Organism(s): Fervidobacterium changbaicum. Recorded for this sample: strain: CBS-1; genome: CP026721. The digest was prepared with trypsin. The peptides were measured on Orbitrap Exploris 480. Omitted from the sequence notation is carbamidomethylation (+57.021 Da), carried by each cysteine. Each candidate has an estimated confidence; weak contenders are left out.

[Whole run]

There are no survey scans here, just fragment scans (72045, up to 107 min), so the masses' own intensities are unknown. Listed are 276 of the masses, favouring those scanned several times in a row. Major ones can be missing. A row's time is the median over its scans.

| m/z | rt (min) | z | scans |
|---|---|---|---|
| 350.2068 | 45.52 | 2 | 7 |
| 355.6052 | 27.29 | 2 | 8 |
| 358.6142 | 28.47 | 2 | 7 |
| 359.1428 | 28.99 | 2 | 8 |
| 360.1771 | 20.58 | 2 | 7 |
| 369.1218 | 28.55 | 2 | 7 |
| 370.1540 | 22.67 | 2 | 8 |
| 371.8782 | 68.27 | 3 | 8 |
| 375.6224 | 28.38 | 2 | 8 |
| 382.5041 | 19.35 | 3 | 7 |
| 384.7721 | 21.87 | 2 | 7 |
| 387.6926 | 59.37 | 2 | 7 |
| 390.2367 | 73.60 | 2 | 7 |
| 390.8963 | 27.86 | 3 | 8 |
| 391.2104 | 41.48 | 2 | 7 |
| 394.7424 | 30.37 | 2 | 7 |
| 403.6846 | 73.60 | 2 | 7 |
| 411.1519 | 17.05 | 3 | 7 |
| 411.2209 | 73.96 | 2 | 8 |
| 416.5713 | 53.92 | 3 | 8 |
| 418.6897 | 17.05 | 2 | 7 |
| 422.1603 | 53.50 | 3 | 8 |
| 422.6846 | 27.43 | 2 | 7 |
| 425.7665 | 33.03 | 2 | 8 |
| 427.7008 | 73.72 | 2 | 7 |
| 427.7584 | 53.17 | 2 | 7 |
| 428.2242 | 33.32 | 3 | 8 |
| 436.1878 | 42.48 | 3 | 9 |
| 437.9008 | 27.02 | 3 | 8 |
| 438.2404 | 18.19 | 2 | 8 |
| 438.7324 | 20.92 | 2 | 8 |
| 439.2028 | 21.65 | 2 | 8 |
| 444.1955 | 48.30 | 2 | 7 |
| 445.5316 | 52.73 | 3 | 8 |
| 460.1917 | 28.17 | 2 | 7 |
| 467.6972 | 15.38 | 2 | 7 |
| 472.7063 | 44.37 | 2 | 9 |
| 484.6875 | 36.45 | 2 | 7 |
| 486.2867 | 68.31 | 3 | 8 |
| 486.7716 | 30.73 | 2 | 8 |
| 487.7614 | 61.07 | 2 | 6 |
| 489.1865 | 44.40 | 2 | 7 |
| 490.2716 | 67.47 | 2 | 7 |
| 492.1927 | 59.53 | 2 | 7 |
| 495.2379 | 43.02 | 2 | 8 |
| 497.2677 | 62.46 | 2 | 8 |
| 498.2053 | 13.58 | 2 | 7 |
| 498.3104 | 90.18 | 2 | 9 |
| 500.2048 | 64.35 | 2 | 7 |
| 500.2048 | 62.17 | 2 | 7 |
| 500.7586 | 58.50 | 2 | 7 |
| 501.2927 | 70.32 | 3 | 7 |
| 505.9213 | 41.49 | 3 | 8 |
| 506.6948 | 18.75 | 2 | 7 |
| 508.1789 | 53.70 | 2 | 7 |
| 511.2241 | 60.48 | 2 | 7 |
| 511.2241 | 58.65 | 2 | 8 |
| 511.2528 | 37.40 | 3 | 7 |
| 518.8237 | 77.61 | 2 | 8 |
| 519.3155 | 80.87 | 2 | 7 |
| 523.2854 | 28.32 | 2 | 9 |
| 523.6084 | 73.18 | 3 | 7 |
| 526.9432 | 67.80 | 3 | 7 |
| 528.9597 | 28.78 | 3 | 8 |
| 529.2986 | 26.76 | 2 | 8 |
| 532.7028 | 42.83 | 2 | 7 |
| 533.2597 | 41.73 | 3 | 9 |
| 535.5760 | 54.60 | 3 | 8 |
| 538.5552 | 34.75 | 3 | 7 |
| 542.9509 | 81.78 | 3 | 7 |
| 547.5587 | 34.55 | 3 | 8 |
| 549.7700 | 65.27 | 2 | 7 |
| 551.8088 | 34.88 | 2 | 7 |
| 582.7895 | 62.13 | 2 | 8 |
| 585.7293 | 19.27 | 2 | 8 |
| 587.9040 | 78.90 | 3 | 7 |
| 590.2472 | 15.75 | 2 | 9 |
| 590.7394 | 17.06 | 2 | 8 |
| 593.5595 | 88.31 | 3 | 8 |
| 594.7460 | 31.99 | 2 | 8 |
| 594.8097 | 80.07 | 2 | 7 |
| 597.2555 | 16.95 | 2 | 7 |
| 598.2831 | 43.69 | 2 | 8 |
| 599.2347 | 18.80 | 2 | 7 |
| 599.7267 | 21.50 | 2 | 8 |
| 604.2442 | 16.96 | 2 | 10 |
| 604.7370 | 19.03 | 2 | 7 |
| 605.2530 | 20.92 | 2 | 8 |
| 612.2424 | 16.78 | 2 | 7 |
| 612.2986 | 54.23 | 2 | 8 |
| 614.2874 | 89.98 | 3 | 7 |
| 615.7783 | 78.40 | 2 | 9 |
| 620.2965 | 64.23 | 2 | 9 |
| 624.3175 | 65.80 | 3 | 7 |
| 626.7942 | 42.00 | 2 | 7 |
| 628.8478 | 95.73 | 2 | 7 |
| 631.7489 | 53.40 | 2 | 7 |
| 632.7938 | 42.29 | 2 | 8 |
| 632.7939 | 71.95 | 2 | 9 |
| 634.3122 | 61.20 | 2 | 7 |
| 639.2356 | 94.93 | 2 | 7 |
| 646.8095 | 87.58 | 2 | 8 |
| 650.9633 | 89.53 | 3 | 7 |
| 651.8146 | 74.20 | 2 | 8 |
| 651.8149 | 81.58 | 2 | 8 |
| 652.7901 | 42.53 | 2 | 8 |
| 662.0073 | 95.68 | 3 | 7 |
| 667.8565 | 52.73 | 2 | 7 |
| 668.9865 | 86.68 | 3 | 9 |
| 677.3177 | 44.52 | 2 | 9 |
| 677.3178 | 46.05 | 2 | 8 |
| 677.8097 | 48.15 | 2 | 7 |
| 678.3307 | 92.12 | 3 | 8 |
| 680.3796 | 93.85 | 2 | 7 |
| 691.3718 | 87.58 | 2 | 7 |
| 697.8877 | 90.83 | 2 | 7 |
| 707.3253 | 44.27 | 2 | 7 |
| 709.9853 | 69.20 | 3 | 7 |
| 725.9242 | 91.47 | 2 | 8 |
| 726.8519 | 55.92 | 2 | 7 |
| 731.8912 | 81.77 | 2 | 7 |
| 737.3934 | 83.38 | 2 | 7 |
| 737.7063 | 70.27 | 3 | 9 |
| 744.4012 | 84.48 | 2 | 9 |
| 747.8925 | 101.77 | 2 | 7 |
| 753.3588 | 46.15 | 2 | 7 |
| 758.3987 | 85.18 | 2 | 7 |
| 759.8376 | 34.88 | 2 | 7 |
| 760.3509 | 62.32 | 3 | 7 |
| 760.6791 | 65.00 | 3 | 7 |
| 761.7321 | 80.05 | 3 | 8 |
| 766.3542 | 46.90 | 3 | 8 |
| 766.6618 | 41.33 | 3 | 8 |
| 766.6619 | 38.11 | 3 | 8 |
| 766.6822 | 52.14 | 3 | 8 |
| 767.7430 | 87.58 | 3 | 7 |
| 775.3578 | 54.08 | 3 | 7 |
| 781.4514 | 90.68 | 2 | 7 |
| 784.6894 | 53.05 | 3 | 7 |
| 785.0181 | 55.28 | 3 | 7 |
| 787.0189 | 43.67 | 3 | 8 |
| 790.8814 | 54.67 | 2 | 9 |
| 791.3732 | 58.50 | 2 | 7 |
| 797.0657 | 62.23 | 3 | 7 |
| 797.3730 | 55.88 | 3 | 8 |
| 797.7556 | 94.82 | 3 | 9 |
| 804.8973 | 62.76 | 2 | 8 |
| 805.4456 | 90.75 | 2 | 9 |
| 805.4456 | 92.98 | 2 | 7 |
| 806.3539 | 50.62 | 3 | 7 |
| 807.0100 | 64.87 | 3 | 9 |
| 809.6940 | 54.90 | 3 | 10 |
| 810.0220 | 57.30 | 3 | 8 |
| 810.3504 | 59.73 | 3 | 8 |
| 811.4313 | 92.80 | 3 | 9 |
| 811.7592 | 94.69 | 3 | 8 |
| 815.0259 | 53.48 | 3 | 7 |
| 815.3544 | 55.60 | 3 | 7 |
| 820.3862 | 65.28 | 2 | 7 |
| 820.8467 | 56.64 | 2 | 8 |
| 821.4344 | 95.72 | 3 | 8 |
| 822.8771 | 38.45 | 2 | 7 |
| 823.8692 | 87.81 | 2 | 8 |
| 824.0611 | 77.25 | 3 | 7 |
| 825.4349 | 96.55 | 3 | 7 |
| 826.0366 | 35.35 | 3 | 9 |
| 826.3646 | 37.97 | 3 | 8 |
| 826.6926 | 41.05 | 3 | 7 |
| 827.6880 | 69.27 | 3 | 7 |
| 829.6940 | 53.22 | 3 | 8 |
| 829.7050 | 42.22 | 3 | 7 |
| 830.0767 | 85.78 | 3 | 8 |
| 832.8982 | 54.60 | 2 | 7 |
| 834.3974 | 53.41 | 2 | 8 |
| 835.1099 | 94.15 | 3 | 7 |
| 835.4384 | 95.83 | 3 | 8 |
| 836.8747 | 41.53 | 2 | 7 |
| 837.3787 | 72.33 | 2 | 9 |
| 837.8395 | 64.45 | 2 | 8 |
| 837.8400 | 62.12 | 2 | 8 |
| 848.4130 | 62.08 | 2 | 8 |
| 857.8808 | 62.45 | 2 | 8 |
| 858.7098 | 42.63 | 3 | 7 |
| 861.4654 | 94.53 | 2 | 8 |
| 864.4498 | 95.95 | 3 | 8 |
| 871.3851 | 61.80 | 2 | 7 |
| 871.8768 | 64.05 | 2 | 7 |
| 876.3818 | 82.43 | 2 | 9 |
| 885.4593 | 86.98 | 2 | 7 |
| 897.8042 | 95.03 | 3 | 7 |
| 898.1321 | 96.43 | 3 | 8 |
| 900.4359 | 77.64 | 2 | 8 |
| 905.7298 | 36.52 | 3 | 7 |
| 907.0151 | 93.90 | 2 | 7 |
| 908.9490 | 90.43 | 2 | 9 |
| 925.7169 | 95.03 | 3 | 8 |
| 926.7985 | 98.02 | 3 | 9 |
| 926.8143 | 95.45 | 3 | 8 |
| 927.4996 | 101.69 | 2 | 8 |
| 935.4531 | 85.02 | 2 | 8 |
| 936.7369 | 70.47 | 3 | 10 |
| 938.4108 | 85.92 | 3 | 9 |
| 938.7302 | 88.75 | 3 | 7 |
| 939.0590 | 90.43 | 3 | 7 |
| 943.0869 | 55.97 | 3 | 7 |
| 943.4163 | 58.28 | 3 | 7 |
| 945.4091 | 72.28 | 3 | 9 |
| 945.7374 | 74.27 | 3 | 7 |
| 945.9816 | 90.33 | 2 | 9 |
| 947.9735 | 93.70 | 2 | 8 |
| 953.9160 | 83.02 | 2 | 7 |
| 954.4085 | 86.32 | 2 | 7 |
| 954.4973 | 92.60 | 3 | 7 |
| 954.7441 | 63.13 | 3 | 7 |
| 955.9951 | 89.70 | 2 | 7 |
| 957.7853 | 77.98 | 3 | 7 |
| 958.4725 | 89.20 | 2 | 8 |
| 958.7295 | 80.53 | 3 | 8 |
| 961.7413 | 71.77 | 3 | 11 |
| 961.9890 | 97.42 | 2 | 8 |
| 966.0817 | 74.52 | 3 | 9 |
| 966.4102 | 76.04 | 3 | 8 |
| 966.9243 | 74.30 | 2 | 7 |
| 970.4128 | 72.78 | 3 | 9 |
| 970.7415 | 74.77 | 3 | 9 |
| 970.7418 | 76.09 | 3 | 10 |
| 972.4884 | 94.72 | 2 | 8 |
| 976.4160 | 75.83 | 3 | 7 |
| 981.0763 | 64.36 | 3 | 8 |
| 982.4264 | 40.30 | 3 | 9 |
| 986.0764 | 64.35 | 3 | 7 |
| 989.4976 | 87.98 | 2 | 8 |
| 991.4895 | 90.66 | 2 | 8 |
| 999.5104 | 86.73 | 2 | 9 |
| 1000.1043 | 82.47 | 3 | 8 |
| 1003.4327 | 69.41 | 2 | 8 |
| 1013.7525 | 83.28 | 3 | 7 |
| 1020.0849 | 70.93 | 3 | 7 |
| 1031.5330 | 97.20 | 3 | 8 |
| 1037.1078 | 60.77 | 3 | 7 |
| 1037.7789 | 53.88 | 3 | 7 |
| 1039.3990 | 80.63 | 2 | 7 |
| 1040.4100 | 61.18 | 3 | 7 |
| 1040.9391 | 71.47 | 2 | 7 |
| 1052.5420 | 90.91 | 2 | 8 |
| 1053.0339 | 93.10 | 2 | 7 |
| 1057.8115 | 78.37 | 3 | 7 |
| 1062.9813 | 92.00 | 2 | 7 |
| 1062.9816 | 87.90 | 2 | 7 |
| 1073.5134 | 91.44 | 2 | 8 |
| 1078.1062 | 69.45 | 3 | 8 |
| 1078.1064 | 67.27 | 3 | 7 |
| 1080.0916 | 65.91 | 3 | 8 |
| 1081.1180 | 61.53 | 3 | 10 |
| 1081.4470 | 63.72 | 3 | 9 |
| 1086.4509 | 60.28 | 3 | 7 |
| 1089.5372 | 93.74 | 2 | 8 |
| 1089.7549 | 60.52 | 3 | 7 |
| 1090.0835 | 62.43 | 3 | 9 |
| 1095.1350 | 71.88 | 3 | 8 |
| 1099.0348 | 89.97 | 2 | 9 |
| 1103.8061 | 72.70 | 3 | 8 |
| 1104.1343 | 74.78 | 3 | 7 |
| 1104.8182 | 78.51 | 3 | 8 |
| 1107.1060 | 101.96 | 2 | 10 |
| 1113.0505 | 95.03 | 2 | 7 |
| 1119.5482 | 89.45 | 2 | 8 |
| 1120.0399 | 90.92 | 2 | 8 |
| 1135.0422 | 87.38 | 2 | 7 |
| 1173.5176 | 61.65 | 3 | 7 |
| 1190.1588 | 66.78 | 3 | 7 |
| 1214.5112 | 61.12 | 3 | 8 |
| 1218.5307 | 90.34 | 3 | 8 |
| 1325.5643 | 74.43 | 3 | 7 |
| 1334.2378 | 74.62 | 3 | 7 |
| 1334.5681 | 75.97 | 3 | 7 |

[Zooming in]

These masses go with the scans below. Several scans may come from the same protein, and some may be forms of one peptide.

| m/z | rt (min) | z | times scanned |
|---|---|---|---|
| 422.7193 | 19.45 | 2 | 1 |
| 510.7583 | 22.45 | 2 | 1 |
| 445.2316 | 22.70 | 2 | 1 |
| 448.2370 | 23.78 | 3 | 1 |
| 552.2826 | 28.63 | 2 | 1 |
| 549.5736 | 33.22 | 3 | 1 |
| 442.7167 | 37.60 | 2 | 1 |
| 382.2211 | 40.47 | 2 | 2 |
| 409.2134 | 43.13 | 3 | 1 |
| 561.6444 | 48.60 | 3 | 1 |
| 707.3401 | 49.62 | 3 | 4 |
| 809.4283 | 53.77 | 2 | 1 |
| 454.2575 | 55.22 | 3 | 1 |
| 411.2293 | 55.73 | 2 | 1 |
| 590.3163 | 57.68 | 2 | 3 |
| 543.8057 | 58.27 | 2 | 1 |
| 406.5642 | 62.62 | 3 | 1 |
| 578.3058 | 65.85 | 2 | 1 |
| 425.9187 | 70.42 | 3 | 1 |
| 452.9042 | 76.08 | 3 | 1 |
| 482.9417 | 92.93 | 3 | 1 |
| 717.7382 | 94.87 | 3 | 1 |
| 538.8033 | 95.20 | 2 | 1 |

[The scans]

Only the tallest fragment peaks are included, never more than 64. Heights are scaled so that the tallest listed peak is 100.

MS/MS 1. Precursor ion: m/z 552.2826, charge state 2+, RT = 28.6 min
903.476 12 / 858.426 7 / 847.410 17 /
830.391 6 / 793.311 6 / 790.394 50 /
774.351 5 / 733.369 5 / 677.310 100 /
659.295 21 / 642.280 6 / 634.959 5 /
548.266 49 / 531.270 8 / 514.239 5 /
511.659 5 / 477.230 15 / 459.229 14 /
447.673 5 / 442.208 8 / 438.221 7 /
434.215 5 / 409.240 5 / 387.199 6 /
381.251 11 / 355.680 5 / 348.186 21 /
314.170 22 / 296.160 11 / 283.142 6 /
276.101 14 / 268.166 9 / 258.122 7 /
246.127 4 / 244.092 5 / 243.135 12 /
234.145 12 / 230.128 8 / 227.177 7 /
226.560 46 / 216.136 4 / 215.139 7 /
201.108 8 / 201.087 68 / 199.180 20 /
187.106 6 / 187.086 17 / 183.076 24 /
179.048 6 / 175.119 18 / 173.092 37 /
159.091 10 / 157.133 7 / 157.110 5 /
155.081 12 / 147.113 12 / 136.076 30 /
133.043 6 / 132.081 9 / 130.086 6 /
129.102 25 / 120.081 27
Hits: {"EALIEAENSK": 0.99}
Protein: Glutamine synthetase (CBS1_02085, A0ABX5QUI3)
What each peak is: 129.102 [y1-H2O]; 130.086 [y1-NH3]; 147.113 [y1]; 173.092 [a2]; 183.076 [b2-H2O]; 199.180 [LI-CO internal]; 201.087 [b2]; 215.139 [IE-CO internal]; 216.136 [y2-H2O]; 227.177 [LI internal]; 234.145 [y2]; 243.135 [IE internal]; 244.092 [EN internal]; 296.160 [b3-H2O]; 314.170 [b3]; 348.186 [y3]; 409.240 [b4-H2O]; 477.230 [y4]; 548.266 [y5]; 659.295 [y6-H2O]; 677.310 [y6]; 790.394 [y7]; 903.476 [y8]

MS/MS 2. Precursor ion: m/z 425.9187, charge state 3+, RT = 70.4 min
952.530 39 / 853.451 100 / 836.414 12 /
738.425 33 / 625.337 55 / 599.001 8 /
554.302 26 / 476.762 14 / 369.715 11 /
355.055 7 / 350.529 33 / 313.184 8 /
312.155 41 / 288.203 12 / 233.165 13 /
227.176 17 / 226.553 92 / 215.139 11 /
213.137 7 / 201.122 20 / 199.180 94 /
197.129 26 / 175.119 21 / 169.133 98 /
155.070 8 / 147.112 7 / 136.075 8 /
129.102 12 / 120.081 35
Hits: {"LLPVDIAEHIR": 0.99}
Protein: Glutamine synthetase (CBS1_02085, A0ABX5QUI3)
What each peak is: 169.133 [PV-CO internal]; 175.119 [y1]; 197.129 [PV internal]; 199.180 [a2]; 213.137 [y3^2]; 227.176 [b2]; 288.203 [y2]; 312.155 [PVD internal]; 350.529 [y9^3]; 369.715 [y6^2]; 476.762 [y8^2]; 554.302 [y4]; 625.337 [y5]; 738.425 [y6]; 836.414 [y7-NH3]; 853.451 [y7]; 952.530 [y8]

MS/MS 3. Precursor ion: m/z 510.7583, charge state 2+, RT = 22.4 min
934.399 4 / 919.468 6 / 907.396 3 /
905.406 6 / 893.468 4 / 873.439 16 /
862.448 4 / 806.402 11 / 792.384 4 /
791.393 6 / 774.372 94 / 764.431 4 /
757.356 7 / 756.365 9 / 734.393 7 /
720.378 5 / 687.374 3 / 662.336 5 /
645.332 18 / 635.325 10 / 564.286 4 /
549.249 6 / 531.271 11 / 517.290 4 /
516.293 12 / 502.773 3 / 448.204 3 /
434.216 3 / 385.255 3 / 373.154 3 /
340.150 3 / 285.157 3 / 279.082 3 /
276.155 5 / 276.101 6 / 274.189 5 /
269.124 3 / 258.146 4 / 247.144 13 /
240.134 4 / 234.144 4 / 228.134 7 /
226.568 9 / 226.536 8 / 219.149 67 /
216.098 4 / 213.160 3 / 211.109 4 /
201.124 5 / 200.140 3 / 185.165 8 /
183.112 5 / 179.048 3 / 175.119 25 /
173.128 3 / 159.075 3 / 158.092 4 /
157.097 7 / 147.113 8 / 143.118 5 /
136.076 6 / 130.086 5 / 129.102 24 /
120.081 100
Hits: {"FVEENQVR": 0.99}
Protein: Glutamine synthetase (CBS1_02085, A0ABX5QUI3)
What each peak is: 120.081 [immonium F]; 158.092 [y1-NH3]; 175.119 [y1]; 219.149 [a2]; 247.144 [b2]; 274.189 [y2]; 516.293 [y4]; 645.332 [y5]; 756.365 [y6-H2O]; 774.372 [y6]; 873.439 [y7]
Likely also present: VGAATETELK, charge 2, m/z 509.77; its peaks: 147.113 [y1]; 157.097 [b2]; 228.134 [b3]; 720.378 [y6]; 862.448 [y8]; 919.468 [y9]

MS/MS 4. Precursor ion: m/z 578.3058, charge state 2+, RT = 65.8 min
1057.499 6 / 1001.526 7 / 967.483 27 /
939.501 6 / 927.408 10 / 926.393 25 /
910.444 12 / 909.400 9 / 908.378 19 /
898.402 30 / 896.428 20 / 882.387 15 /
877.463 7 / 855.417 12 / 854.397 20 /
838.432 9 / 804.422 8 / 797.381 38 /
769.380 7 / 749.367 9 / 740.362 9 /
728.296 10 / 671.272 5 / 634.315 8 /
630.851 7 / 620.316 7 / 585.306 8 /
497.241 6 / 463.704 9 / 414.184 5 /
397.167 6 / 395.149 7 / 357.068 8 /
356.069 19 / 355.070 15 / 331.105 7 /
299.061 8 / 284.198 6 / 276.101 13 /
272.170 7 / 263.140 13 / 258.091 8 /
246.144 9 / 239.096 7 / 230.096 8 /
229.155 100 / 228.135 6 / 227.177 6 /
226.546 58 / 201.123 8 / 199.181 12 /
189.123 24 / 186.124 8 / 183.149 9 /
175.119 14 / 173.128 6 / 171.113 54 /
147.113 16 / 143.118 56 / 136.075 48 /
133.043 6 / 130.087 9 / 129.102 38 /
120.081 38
Hits: no peptide assigned

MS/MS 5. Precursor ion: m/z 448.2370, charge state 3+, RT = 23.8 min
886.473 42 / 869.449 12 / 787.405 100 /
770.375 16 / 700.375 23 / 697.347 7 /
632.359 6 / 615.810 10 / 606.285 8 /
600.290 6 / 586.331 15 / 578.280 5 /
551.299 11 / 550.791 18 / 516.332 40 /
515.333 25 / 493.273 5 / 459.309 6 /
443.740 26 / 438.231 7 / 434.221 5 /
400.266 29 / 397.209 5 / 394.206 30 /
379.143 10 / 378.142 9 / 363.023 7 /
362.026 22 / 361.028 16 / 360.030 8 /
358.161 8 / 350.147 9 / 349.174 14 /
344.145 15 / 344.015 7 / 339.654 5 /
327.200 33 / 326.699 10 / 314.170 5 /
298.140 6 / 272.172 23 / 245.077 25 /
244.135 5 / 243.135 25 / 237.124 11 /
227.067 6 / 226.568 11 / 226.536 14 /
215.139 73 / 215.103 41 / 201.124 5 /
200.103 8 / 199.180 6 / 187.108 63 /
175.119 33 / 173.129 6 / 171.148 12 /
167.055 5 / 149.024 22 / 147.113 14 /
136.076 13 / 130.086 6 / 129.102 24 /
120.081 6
Hits: {"LEDVVSNADKPR": 0.99}
Protein: Large ribosomal subunit protein bL35 (rpmI, A0ABX5QTL7)
What each peak is: 175.119 [y1]; 187.108 [VS internal]; 215.103 [DV internal]; 215.139 [a2]; 227.067 [ED-H2O internal]; 243.135 [b2]; 245.077 [ED internal]; 272.172 [y2]; 314.170 [DVV internal]; 344.145 [EDV internal]; 358.161 [b3]; 394.206 [y7^2]; 400.266 [y3]; 443.740 [y8^2]; 493.273 [y9^2]; 550.791 [y10^2]; 586.331 [y5]; 700.375 [y6]; 770.375 [y7-NH3]; 787.405 [y7]; 869.449 [y8-NH3]; 886.473 [y8]

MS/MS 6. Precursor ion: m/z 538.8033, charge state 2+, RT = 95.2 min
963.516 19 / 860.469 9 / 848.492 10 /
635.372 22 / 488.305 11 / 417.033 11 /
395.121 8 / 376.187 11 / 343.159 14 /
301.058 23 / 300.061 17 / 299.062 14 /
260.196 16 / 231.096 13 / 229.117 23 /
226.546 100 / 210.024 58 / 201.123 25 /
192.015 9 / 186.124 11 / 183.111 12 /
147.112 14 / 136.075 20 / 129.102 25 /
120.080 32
Hits: {"LDNVFDLLK": 0.99}
Protein: Alkaline phosphatase family protein (CBS1_02370, A0ABX5QQL0)
What each peak is: 120.080 [immonium F]; 129.102 [y1-H2O]; 147.112 [y1]; 201.123 [a2]; 229.117 [b2]; 260.196 [y2]; 343.159 [b3]; 376.187 [FDL internal]; 488.305 [y4]; 635.372 [y5]; 848.492 [y7]; 963.516 [y8]

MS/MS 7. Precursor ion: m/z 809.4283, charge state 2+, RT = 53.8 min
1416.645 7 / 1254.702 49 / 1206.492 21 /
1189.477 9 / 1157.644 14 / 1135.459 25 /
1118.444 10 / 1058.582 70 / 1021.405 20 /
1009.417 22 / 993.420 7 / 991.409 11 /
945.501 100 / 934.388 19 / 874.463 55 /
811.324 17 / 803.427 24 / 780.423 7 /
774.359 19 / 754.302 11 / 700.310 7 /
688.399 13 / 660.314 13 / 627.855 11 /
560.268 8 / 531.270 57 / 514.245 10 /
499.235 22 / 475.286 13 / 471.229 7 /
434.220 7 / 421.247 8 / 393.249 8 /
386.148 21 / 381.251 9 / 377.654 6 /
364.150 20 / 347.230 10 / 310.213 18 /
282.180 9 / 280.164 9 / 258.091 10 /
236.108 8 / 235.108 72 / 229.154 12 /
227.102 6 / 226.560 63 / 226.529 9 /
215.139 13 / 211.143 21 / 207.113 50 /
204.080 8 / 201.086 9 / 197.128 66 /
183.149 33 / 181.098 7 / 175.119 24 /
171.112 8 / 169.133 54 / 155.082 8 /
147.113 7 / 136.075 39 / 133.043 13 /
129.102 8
Hits: {"YAEPVIAADNVQTVK": 0.99}
Protein: Glutamine synthetase (CBS1_02085, A0ABX5QUI3)
What each peak is: 129.102 [y1-H2O]; 136.075 [immonium Y]; 147.113 [y1]; 169.133 [PV-CO internal]; 197.128 [PV internal]; 201.086 [AE internal]; 207.113 [a2]; 227.102 [EP internal]; 229.154 [y2-NH3]; 235.108 [b2]; 236.108 [b2 iso1]; 310.213 [PVI internal]; 347.230 [y3]; 364.150 [b3]; 381.251 [PVIA internal]; 475.286 [y4]; 560.268 [b5]; 627.855 [y12^2]; 688.399 [y6]; 803.427 [y7]; 874.463 [y8]; 945.501 [y9]; 1058.582 [y10]; 1157.644 [y11]; 1254.702 [y12]

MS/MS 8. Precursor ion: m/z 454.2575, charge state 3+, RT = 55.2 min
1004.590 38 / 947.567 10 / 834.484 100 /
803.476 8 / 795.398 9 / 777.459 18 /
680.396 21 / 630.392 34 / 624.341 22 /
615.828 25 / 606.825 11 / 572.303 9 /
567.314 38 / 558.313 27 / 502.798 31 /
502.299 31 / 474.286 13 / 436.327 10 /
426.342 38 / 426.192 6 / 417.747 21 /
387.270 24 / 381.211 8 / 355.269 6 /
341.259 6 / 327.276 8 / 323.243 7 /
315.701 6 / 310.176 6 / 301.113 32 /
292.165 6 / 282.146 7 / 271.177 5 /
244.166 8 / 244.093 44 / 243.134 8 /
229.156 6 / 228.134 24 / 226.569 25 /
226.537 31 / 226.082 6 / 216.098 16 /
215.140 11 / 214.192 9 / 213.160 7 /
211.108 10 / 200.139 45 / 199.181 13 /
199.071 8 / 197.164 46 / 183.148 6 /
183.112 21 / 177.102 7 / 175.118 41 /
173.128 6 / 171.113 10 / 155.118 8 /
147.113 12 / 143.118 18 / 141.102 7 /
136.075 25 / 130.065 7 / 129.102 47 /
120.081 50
Hits: {"INEGIGFKDVIR": 0.99}
Protein: Alkaline phosphatase family protein (CBS1_02370, A0ABX5QQL0)
What each peak is: 120.081 [immonium F]; 143.118 [GI-CO internal]; 171.113 [GI internal]; 175.118 [y1]; 200.139 [a2]; 211.108 [b2-NH3]; 213.160 [VI internal]; 216.098 [NE-CO internal]; 226.082 [NE-H2O internal]; 228.134 [b2]; 244.093 [NE internal]; 271.177 [y2-NH3]; 301.113 [NEG internal]; 315.701 [y5^2]; 387.270 [y3]; 417.747 [y7^2]; 474.286 [y8^2]; 502.299 [y4]; 502.798 [y9^2]; 558.313 [y10-H2O^2]; 567.314 [y10^2]; 615.828 [y11-NH3^2]; 624.341 [y11^2]; 630.392 [y5]; 777.459 [y6]; 834.484 [y7]; 947.567 [y8]; 1004.590 [y9]

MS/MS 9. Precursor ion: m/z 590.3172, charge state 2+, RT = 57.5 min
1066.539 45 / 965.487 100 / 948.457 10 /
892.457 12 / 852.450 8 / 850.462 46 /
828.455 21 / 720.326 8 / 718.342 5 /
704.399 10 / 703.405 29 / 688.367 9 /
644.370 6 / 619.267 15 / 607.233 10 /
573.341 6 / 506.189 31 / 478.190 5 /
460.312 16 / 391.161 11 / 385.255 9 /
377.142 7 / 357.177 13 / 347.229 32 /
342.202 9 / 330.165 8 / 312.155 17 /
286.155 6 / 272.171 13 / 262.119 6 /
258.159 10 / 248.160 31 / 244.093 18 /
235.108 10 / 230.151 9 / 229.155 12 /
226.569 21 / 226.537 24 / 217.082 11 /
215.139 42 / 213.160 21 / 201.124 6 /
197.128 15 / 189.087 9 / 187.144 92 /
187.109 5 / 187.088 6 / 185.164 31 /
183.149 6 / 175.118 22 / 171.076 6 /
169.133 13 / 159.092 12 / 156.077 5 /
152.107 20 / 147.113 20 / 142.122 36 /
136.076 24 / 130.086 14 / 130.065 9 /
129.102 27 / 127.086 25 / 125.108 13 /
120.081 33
Hits: {"LTDFNEIVTK": 0.99}
What each peak is: 120.081 [immonium F]; 129.102 [y1-H2O]; 130.086 [y1-NH3]; 147.113 [y1]; 185.164 [IV-CO internal]; 187.144 [a2]; 189.087 [TD-CO internal]; 197.128 [b2-H2O]; 201.124 [VT internal]; 213.160 [IV internal]; 215.139 [b2]; 217.082 [TD internal]; 230.151 [y2-H2O]; 244.093 [NE internal]; 248.160 [y2]; 262.119 [FN internal]; 312.155 [b3-H2O]; 330.165 [b3]; 342.202 [EIV internal]; 347.229 [y3]; 357.177 [NEI internal]; 391.161 [FNE internal]; 460.312 [y4]; 478.190 [TDFN internal]; 506.189 [DFNE internal]; 703.405 [y6]; 720.326 [b6]; 850.462 [y7]; 948.457 [y8-NH3]; 965.487 [y8]; 1066.539 [y9]

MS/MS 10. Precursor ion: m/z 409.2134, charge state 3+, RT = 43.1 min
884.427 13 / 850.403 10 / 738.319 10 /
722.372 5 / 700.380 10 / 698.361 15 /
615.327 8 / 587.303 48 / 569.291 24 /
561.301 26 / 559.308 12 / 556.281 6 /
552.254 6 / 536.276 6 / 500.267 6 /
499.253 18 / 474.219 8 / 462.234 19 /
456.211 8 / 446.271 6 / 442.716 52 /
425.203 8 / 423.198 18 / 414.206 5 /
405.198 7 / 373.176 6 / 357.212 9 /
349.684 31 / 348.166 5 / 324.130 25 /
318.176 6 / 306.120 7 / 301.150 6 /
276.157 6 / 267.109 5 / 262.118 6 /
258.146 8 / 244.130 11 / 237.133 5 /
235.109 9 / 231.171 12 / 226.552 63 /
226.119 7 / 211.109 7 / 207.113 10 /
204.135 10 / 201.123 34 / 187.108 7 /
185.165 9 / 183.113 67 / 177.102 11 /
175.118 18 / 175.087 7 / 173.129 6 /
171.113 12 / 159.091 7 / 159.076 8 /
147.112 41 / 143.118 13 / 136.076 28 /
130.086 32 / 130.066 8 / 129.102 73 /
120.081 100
Hits: {"EVLGEHVWEK": 0.99}
Protein: Glutamine synthetase (CBS1_02085, A0ABX5QUI3)
What each peak is: 129.102 [y1-H2O]; 130.066 [y2-NH3^2]; 130.086 [y1-NH3]; 147.112 [y1]; 159.091 [immonium W]; 201.123 [a2]; 211.109 [b2-H2O]; 258.146 [y2-H2O]; 276.157 [y2]; 306.120 [GEH-H2O internal]; 324.130 [GEH internal]; 349.684 [y5^2]; 405.198 [y6-H2O^2]; 414.206 [y6^2]; 423.198 [GEHV internal]; 442.716 [y7^2]; 462.234 [y3]; 499.253 [y8^2]; 552.254 [EHVW internal]; 561.301 [y4]; 698.361 [y5]; 884.427 [y7]

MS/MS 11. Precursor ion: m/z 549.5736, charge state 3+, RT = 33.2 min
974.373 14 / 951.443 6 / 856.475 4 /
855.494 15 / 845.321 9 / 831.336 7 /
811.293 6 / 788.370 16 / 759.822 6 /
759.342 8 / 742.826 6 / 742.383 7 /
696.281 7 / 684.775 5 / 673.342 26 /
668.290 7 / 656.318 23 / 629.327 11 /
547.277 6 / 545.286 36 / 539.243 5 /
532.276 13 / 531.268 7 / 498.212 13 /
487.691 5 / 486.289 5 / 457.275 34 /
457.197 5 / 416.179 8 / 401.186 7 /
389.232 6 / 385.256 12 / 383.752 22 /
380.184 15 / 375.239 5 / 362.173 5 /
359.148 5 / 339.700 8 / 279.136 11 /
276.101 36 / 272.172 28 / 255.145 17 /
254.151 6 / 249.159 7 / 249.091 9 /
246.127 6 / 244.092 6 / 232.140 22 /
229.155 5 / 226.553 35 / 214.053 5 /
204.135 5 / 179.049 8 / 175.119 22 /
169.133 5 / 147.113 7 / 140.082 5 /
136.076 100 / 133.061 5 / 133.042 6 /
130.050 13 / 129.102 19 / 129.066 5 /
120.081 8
Hits: not identified

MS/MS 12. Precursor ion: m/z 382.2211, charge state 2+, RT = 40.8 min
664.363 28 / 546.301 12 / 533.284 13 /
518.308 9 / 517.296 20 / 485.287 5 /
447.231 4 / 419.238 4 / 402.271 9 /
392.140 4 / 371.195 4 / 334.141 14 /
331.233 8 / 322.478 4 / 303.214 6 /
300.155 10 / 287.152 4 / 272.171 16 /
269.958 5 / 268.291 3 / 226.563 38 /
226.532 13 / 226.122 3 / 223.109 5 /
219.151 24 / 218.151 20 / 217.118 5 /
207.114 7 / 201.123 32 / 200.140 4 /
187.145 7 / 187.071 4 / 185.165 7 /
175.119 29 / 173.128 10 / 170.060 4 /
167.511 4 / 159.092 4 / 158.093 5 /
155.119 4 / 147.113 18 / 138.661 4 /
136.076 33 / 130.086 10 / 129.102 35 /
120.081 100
Hits: {"VFDALAK": 0.99}
Protein: UDP-2,3-diacylglucosamine hydrolase (CBS1_04690, A0ABX5QRM8)
What each peak is: 120.081 [immonium F]; 129.102 [y1-H2O]; 130.086 [y1-NH3]; 147.113 [y1]; 187.071 [DA internal]; 200.140 [y2-H2O]; 201.123 [y2-NH3]; 218.151 [y2]; 219.151 [a2]; 300.155 [DAL internal]; 331.233 [y3]; 334.141 [FDA internal]; 371.195 [DALA internal]; 402.271 [y4]; 517.296 [y5]; 546.301 [b5]; 664.363 [y6]

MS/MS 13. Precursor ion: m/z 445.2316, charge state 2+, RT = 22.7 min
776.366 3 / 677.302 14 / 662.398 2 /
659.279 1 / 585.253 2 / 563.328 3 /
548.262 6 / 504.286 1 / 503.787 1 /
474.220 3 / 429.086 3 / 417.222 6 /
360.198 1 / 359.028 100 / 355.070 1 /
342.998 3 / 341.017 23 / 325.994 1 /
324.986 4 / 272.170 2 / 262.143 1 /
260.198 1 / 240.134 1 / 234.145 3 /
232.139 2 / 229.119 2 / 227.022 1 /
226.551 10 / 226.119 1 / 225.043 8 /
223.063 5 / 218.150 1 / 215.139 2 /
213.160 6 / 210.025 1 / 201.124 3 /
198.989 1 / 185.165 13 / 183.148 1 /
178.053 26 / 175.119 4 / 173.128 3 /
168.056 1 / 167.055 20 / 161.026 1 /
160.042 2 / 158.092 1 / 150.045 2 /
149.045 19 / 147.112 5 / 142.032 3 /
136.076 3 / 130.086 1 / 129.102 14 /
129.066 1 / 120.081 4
Hits: {"IVEMGGAGR": 0.99}
What each peak is: 158.092 [y1-NH3]; 175.119 [y1]; 185.165 [a2]; 213.160 [b2]; 232.139 [y2]; 360.198 [y4]; 417.222 [y5]; 548.262 [y6]; 677.302 [y7]; 776.366 [y8]

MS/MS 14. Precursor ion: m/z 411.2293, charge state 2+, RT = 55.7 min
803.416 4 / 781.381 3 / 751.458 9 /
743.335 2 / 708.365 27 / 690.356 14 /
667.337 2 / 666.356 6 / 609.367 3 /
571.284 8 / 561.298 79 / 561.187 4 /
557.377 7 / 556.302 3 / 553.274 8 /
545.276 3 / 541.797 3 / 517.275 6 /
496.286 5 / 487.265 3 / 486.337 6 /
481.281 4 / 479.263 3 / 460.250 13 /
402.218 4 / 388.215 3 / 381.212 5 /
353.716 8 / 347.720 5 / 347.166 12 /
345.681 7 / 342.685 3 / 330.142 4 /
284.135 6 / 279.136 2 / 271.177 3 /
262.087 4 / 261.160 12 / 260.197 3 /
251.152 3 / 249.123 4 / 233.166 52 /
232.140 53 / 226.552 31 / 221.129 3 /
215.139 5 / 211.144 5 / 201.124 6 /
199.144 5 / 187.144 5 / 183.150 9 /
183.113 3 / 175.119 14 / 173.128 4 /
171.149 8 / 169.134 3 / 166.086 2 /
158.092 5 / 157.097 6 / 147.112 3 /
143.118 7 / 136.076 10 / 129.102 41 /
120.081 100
Hits: {"LFTLDGR": 0.99}
Protein: Glutamine synthetase (CBS1_02085, A0ABX5QUI3)
What each peak is: 120.081 [immonium F]; 158.092 [y1-NH3]; 175.119 [y1]; 187.144 [TL-CO internal]; 215.139 [TL internal]; 221.129 [FT-CO internal]; 232.140 [y2]; 233.166 [a2]; 249.123 [FT internal]; 261.160 [b2]; 330.142 [y3-NH3]; 345.681 [y6-H2O^2]; 347.166 [y3]; 460.250 [y4]; 561.298 [y5]; 690.356 [y6-H2O]; 708.365 [y6]

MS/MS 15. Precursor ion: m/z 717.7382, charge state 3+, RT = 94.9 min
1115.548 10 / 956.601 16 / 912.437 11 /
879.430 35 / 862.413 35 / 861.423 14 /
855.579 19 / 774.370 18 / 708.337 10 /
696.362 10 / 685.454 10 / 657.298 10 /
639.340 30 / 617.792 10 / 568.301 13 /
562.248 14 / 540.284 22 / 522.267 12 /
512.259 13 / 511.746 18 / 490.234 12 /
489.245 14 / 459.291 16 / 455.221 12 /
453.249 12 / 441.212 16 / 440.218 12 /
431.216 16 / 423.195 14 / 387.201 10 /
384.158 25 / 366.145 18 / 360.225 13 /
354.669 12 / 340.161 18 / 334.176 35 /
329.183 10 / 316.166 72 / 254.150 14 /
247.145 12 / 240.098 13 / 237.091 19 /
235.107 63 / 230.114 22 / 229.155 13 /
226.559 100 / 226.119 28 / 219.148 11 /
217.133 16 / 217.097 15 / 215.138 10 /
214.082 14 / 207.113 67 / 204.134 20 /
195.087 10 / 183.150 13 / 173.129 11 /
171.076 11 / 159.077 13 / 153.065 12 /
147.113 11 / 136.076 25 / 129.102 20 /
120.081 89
Hits: {"QVGHAGTLDPFATGLLIVGVGK at M+1": 0.90}
Protein: tRNA pseudouridine synthase B (truB, A0ABX5QRE4)
What each peak is: 120.081 [immonium F]; 129.102 [y1-H2O]; 147.113 [y1]; 204.134 [y2]; 230.114 [AGT internal]; 316.166 [PFA internal]; 360.225 [y4]; 431.216 [b9-H2O^2]; 440.218 [b9^2]; 459.291 [y5]; 685.454 [y7]; 861.423 [b9-H2O]; 862.413 [b9-NH3]; 879.430 [b9]; 956.601 [y10]

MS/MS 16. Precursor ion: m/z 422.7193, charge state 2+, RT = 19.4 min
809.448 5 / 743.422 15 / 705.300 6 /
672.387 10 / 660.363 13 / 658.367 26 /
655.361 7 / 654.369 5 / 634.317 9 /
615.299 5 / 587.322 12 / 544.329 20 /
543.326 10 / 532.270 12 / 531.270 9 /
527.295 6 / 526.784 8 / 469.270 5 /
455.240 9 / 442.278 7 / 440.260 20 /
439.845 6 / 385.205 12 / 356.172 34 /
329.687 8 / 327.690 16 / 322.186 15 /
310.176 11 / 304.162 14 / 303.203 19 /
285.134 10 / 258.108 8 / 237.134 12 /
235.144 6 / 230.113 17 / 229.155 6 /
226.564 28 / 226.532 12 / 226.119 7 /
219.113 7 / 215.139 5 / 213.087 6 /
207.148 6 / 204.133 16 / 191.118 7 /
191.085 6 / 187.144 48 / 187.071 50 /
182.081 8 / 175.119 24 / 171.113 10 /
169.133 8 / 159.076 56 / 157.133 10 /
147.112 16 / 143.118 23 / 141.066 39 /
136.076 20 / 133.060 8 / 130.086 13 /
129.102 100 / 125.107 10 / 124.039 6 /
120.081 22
Hits: {"GEAFHVGK": 0.99}
Protein: Alpha-2-HS-glycoprotein (AHSG, P12763, Bos taurus), a common contaminant
What each peak is: 120.081 [immonium F]; 129.102 [y1-H2O]; 130.086 [y1-NH3]; 147.112 [y1]; 159.076 [a2]; 187.071 [b2]; 204.133 [y2]; 230.113 [a3]; 258.108 [b3]; 303.203 [y3]; 329.687 [y6^2]; 356.172 [AFH internal]; 385.205 [y7-H2O^2]; 440.260 [y4]; 455.240 [AFHV internal]; 587.322 [y5]; 658.367 [y6]

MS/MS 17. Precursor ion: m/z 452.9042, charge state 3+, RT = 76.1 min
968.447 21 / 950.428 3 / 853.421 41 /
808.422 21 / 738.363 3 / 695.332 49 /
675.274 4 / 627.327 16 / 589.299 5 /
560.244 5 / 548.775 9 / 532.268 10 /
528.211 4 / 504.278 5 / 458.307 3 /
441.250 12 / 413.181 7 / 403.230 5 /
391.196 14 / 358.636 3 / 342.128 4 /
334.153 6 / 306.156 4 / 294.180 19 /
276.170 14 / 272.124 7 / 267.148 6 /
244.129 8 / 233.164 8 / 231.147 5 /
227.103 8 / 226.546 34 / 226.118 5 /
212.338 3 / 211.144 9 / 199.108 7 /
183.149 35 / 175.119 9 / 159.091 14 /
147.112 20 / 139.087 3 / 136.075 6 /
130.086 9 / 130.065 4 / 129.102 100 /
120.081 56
Hits: {"IFKDPEWFFK": 0.99}
Protein: UDP-2,3-diacylglucosamine hydrolase (CBS1_04690, A0ABX5QRM8)
What each peak is: 120.081 [immonium F]; 129.102 [y1-H2O]; 130.086 [y1-NH3]; 147.112 [y1]; 159.091 [immonium W]; 233.164 [a2]; 244.129 [b4-NH3^2]; 276.170 [y2-H2O]; 294.180 [y2]; 342.128 [DPE internal]; 391.196 [FKD internal]; 413.181 [PEW internal]; 441.250 [y3]; 504.278 [b4]; 532.268 [b8^2]; 548.775 [y8^2]; 627.327 [y4]; 738.363 [y5-H2O]; 853.421 [y6]; 950.428 [y7-H2O]; 968.447 [y7]

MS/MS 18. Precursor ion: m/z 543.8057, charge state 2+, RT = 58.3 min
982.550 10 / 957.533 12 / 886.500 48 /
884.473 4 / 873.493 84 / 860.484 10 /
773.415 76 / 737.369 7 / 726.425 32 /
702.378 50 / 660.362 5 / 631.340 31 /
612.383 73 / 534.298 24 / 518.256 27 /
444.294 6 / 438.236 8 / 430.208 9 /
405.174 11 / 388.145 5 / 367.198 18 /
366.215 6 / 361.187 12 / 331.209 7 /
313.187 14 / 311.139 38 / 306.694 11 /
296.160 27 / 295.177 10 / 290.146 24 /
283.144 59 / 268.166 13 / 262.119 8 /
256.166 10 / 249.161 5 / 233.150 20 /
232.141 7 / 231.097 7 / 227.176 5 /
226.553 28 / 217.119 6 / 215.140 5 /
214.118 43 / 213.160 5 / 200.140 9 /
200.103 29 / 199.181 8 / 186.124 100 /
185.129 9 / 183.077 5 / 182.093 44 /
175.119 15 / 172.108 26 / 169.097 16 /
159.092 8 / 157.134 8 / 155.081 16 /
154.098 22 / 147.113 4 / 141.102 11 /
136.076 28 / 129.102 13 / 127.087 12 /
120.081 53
Hits: {"NVFNPAIVGR": 0.99}
Protein: NADH:ubiquinone oxidoreductase, Na translocating, B subunit (CBS1_01480, A0ABX5QQ03)
What each peak is: 120.081 [immonium F]; 175.119 [y1]; 186.124 [a2]; 214.118 [b2]; 232.141 [y2]; 306.694 [y6^2]; 331.209 [y3]; 361.187 [b3]; 430.208 [FNPA internal]; 444.294 [y4]; 612.383 [y6]; 726.425 [y7]; 873.493 [y8]

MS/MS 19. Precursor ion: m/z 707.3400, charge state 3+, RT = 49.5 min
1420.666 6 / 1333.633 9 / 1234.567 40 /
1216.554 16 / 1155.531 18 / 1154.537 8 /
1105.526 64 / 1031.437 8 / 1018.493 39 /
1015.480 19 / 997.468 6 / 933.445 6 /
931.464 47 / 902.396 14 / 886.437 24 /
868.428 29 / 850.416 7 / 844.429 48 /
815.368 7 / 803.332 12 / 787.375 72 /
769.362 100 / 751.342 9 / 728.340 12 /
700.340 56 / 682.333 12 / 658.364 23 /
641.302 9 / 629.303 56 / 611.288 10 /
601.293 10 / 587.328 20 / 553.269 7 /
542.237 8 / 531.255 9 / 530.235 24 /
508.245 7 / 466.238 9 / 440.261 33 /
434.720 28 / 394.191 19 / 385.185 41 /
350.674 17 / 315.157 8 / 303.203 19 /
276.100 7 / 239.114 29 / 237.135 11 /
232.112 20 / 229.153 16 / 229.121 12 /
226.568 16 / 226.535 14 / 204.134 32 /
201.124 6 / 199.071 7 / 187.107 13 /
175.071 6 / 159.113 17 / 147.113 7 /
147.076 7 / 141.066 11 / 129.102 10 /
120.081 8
Relative to scan 16, this peptide measures about 1275.57 Da heavier. Recurring here: scan 16's y1, y2, y3, y4, y5 and y6.
Hits: {"HTFSGVASVESSSGEAFHVGK": 0.99}
Protein: Alpha-2-HS-glycoprotein (AHSG, P12763, Bos taurus), a common contaminant
What each peak is: 120.081 [immonium F]; 129.102 [y1-H2O]; 147.076 [SS-CO internal]; 147.113 [y1]; 175.071 [SS internal]; 187.107 [y2-NH3]; 204.134 [y2]; 237.135 [HV internal]; 239.114 [b2]; 303.203 [y3]; 315.157 [b6^2]; 350.674 [b7^2]; 385.185 [b8-H2O^2]; 394.191 [b8^2]; 434.720 [b9-H2O^2]; 440.261 [y4]; 466.238 [y9^2]; 508.245 [b10^2]; 530.235 [b5]; 553.269 [y11^2]; 587.328 [y5]; 611.288 [b6-H2O]; 629.303 [b6]; 658.364 [y6]; 682.333 [b7-H2O]; 700.340 [b7]; 769.362 [b8-H2O]; 787.375 [b8]; 844.429 [y8]; 868.428 [b9-H2O]; 886.437 [b9]; 931.464 [y9]; 997.468 [b10-H2O]; 1015.480 [b10]; 1018.493 [y10]; 1105.526 [y11]; 1216.554 [y12-H2O]; 1234.567 [y12]; 1333.633 [y13]; 1420.666 [y14]

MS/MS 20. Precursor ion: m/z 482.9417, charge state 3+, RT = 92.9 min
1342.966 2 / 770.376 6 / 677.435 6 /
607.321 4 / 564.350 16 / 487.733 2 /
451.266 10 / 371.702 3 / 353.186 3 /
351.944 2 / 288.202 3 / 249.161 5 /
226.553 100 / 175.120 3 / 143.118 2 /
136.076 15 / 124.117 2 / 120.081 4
Hits: {"EHGLLGYILYLR": 0.99}
Protein: Alkaline phosphatase family protein (CBS1_02370, A0ABX5QQL0)
What each peak is: 136.076 [immonium Y]; 175.120 [y1]; 288.202 [y2]; 451.266 [y3]; 564.350 [y4]; 607.321 [b6]; 677.435 [y5]; 770.376 [b7]

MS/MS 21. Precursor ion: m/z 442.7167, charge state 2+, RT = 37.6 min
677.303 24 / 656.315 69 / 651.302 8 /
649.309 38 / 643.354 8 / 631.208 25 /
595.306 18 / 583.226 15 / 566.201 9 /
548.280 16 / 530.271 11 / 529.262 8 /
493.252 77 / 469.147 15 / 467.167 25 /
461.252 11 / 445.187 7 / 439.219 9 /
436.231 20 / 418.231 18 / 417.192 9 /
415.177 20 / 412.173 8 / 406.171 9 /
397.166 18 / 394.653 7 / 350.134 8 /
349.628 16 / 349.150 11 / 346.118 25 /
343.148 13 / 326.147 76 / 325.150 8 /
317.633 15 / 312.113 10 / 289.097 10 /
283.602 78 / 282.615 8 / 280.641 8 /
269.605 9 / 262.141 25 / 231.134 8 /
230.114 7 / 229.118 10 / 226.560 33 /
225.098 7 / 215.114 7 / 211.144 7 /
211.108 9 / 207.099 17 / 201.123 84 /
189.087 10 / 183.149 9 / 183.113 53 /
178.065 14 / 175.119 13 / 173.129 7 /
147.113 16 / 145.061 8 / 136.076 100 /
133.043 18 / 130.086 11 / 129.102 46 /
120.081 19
Hits: {"EVYGGFGR": 0.98}
Protein: NADH:ubiquinone oxidoreductase, Na translocating, B subunit (CBS1_01480, A0ABX5QQ03)
What each peak is: 120.081 [immonium F]; 136.076 [immonium Y]; 175.119 [y1]; 201.123 [a2]; 211.108 [b2-H2O]; 215.114 [y2-NH3]; 229.118 [b2]; 436.231 [y4]; 493.252 [y5]; 656.315 [y6]

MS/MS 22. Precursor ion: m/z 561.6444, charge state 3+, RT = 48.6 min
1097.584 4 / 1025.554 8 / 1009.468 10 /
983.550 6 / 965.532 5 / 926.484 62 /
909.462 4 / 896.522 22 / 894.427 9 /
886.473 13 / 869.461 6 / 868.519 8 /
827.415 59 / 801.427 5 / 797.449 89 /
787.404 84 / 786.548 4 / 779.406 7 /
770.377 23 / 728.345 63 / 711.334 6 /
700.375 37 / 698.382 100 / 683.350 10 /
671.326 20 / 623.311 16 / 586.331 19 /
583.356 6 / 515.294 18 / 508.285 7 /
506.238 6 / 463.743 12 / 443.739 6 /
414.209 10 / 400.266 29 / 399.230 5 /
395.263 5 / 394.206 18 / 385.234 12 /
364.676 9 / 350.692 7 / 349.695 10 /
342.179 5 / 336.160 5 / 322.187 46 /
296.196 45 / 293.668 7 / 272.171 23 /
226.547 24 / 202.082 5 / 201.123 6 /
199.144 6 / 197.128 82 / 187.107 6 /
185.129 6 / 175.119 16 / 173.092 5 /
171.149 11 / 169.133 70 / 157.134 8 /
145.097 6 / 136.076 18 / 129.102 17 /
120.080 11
Compared with scan 5, the neutral mass is about 340.22 Da heavier. The peaks in common include scan 5's y2, y3, y5, y6, y7, y7^2, y8 and y8^2. Shifted by that mass: that scan's b2 to 583.356 (b5 here), b3 to 698.382 (b6 here).
Hits: {"ALRLEDVVSNADKPR": 0.99}
Protein: Large ribosomal subunit protein bL35 (rpmI, A0ABX5QTL7)
What each peak is: 157.134 [a2]; 171.149 [VV-CO internal]; 175.119 [y1]; 185.129 [b2]; 187.107 [VS internal]; 199.144 [VV internal]; 202.082 [SN internal]; 272.171 [y2]; 293.668 [y5^2]; 342.179 [y6-NH3^2]; 349.695 [b6^2]; 350.692 [y6^2]; 394.206 [y7^2]; 399.230 [b7^2]; 400.266 [y3]; 443.739 [y8^2]; 515.294 [y4]; 583.356 [b5]; 586.331 [y5]; 683.350 [y6-NH3]; 698.382 [b6]; 700.375 [y6]; 770.377 [y7-NH3]; 787.404 [y7]; 797.449 [b7]; 868.519 [a8]; 886.473 [y8]; 896.522 [b8]; 965.532 [b9-H2O]; 983.550 [b9]; 1097.584 [b10]

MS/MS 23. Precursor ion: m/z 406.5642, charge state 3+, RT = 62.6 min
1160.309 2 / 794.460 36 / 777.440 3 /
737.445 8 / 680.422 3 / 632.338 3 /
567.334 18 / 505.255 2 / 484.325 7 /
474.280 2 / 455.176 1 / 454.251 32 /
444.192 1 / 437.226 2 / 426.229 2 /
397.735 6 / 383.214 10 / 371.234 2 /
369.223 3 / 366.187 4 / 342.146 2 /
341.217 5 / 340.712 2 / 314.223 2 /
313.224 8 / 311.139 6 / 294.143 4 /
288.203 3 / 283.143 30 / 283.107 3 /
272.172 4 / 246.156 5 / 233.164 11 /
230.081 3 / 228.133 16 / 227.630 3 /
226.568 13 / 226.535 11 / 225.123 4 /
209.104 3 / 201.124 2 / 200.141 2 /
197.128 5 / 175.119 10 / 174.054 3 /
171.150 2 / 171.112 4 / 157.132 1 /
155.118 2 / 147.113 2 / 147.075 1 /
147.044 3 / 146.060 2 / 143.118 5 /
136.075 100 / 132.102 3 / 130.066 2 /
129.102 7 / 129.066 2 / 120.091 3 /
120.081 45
Hits: {"YFIGGLIAHAR": 0.99}
Protein: Glutamine synthetase (CBS1_02085, A0ABX5QUI3)
What each peak is: 120.081 [immonium F]; 136.075 [immonium Y]; 143.118 [IG-CO internal]; 171.112 [IG internal]; 175.119 [y1]; 209.104 [AH internal]; 227.630 [y4^2]; 228.133 [IGG internal]; 246.156 [y2]; 283.143 [a2]; 311.139 [b2]; 340.712 [y6^2]; 341.217 [IGGL internal]; 366.187 [y3-NH3]; 369.223 [y7^2]; 383.214 [y3]; 397.735 [y8^2]; 437.226 [y4-NH3]; 454.251 [y4]; 567.334 [y5]; 680.422 [y6]; 737.445 [y7]; 777.440 [y8-NH3]; 794.460 [y8]

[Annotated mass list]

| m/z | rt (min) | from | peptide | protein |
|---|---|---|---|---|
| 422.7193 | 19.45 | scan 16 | GEAFHVGK | AHSG of Bos taurus, a contaminant |
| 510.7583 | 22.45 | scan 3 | FVEENQVR | Glutamine synthetase (A0ABX5QUI3) |
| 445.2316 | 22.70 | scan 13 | IVEMGGAGR | - |
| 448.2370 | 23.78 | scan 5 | LEDVVSNADKPR | rpmI |
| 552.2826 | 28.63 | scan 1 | EALIEAENSK | Glutamine synthetase (A0ABX5QUI3) |
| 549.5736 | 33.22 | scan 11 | unknown | - |
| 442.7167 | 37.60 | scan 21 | EVYGGFGR | NADH:ubiquinone oxidoreductase, Na translocating, B subunit (A0ABX5QQ03) |
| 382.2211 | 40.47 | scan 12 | VFDALAK | UDP-2,3-diacylglucosamine hydrolase (A0ABX5QRM8) |
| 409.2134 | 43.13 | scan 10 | EVLGEHVWEK | Glutamine synthetase (A0ABX5QUI3) |
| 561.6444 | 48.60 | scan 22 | ALRLEDVVSNADKPR | rpmI |
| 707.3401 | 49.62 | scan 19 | HTFSGVASVESSSGEAFHVGK | AHSG of Bos taurus, a contaminant |
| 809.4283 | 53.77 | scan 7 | YAEPVIAADNVQTVK | Glutamine synthetase (A0ABX5QUI3) |
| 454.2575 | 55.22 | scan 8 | INEGIGFKDVIR | Alkaline phosphatase family protein (A0ABX5QQL0) |
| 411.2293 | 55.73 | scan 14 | LFTLDGR | Glutamine synthetase (A0ABX5QUI3) |
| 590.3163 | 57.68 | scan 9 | LTDFNEIVTK | - |
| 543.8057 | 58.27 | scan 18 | NVFNPAIVGR | NADH:ubiquinone oxidoreductase, Na translocating, B subunit (A0ABX5QQ03) |
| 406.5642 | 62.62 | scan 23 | YFIGGLIAHAR | Glutamine synthetase (A0ABX5QUI3) |
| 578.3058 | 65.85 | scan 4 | unknown | - |
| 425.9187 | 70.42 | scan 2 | LLPVDIAEHIR | Glutamine synthetase (A0ABX5QUI3) |
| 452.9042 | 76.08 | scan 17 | IFKDPEWFFK | UDP-2,3-diacylglucosamine hydrolase (A0ABX5QRM8) |
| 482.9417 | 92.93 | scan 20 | EHGLLGYILYLR | Alkaline phosphatase family protein (A0ABX5QQL0) |
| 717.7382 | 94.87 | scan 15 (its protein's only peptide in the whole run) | QVGHAGTLDPFATGLLIVGVGK at M+1 | truB (rests on one peptide) |
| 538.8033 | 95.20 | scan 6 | LDNVFDLLK | Alkaline phosphatase family protein (A0ABX5QQL0) |

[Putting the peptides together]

- Scans 1, 2, 3, 7, 10, 14 and 23: 7 peptides of Glutamine synthetase (CBS1_02085, A0ABX5QUI3). These scans cover residues 9-16, 154-164, 196-210, 245-251, 269-279, 390-399 and 403-412 of its 439 residues.
- Scans 5 and 22: 2 peptides of Large ribosomal subunit protein bL35 (rpmI, A0ABX5QTL7). These scans cover residues 45-59 of its 67 residues.
- Scans 6, 8 and 20: 3 peptides of Alkaline phosphatase family protein (CBS1_02370, A0ABX5QQL0). These scans cover residues 68-79, 103-114 and 146-154 of its 391 residues.
- Scans 12 and 17: 2 peptides of UDP-2,3-diacylglucosamine hydrolase (CBS1_04690, A0ABX5QRM8). These scans cover residues 87-93 and 289-298 of its 395 residues.
- Scans 16 and 19: 2 peptides of Alpha-2-HS-glycoprotein (AHSG, P12763, Bos taurus), a common contaminant. These scans cover residues 313-333 of its 359 residues.
- Scans 18 and 21: 2 peptides of NADH:ubiquinone oxidoreductase, Na translocating, B subunit (CBS1_01480, A0ABX5QQ03). These scans cover residues 100-117 of its 319 residues.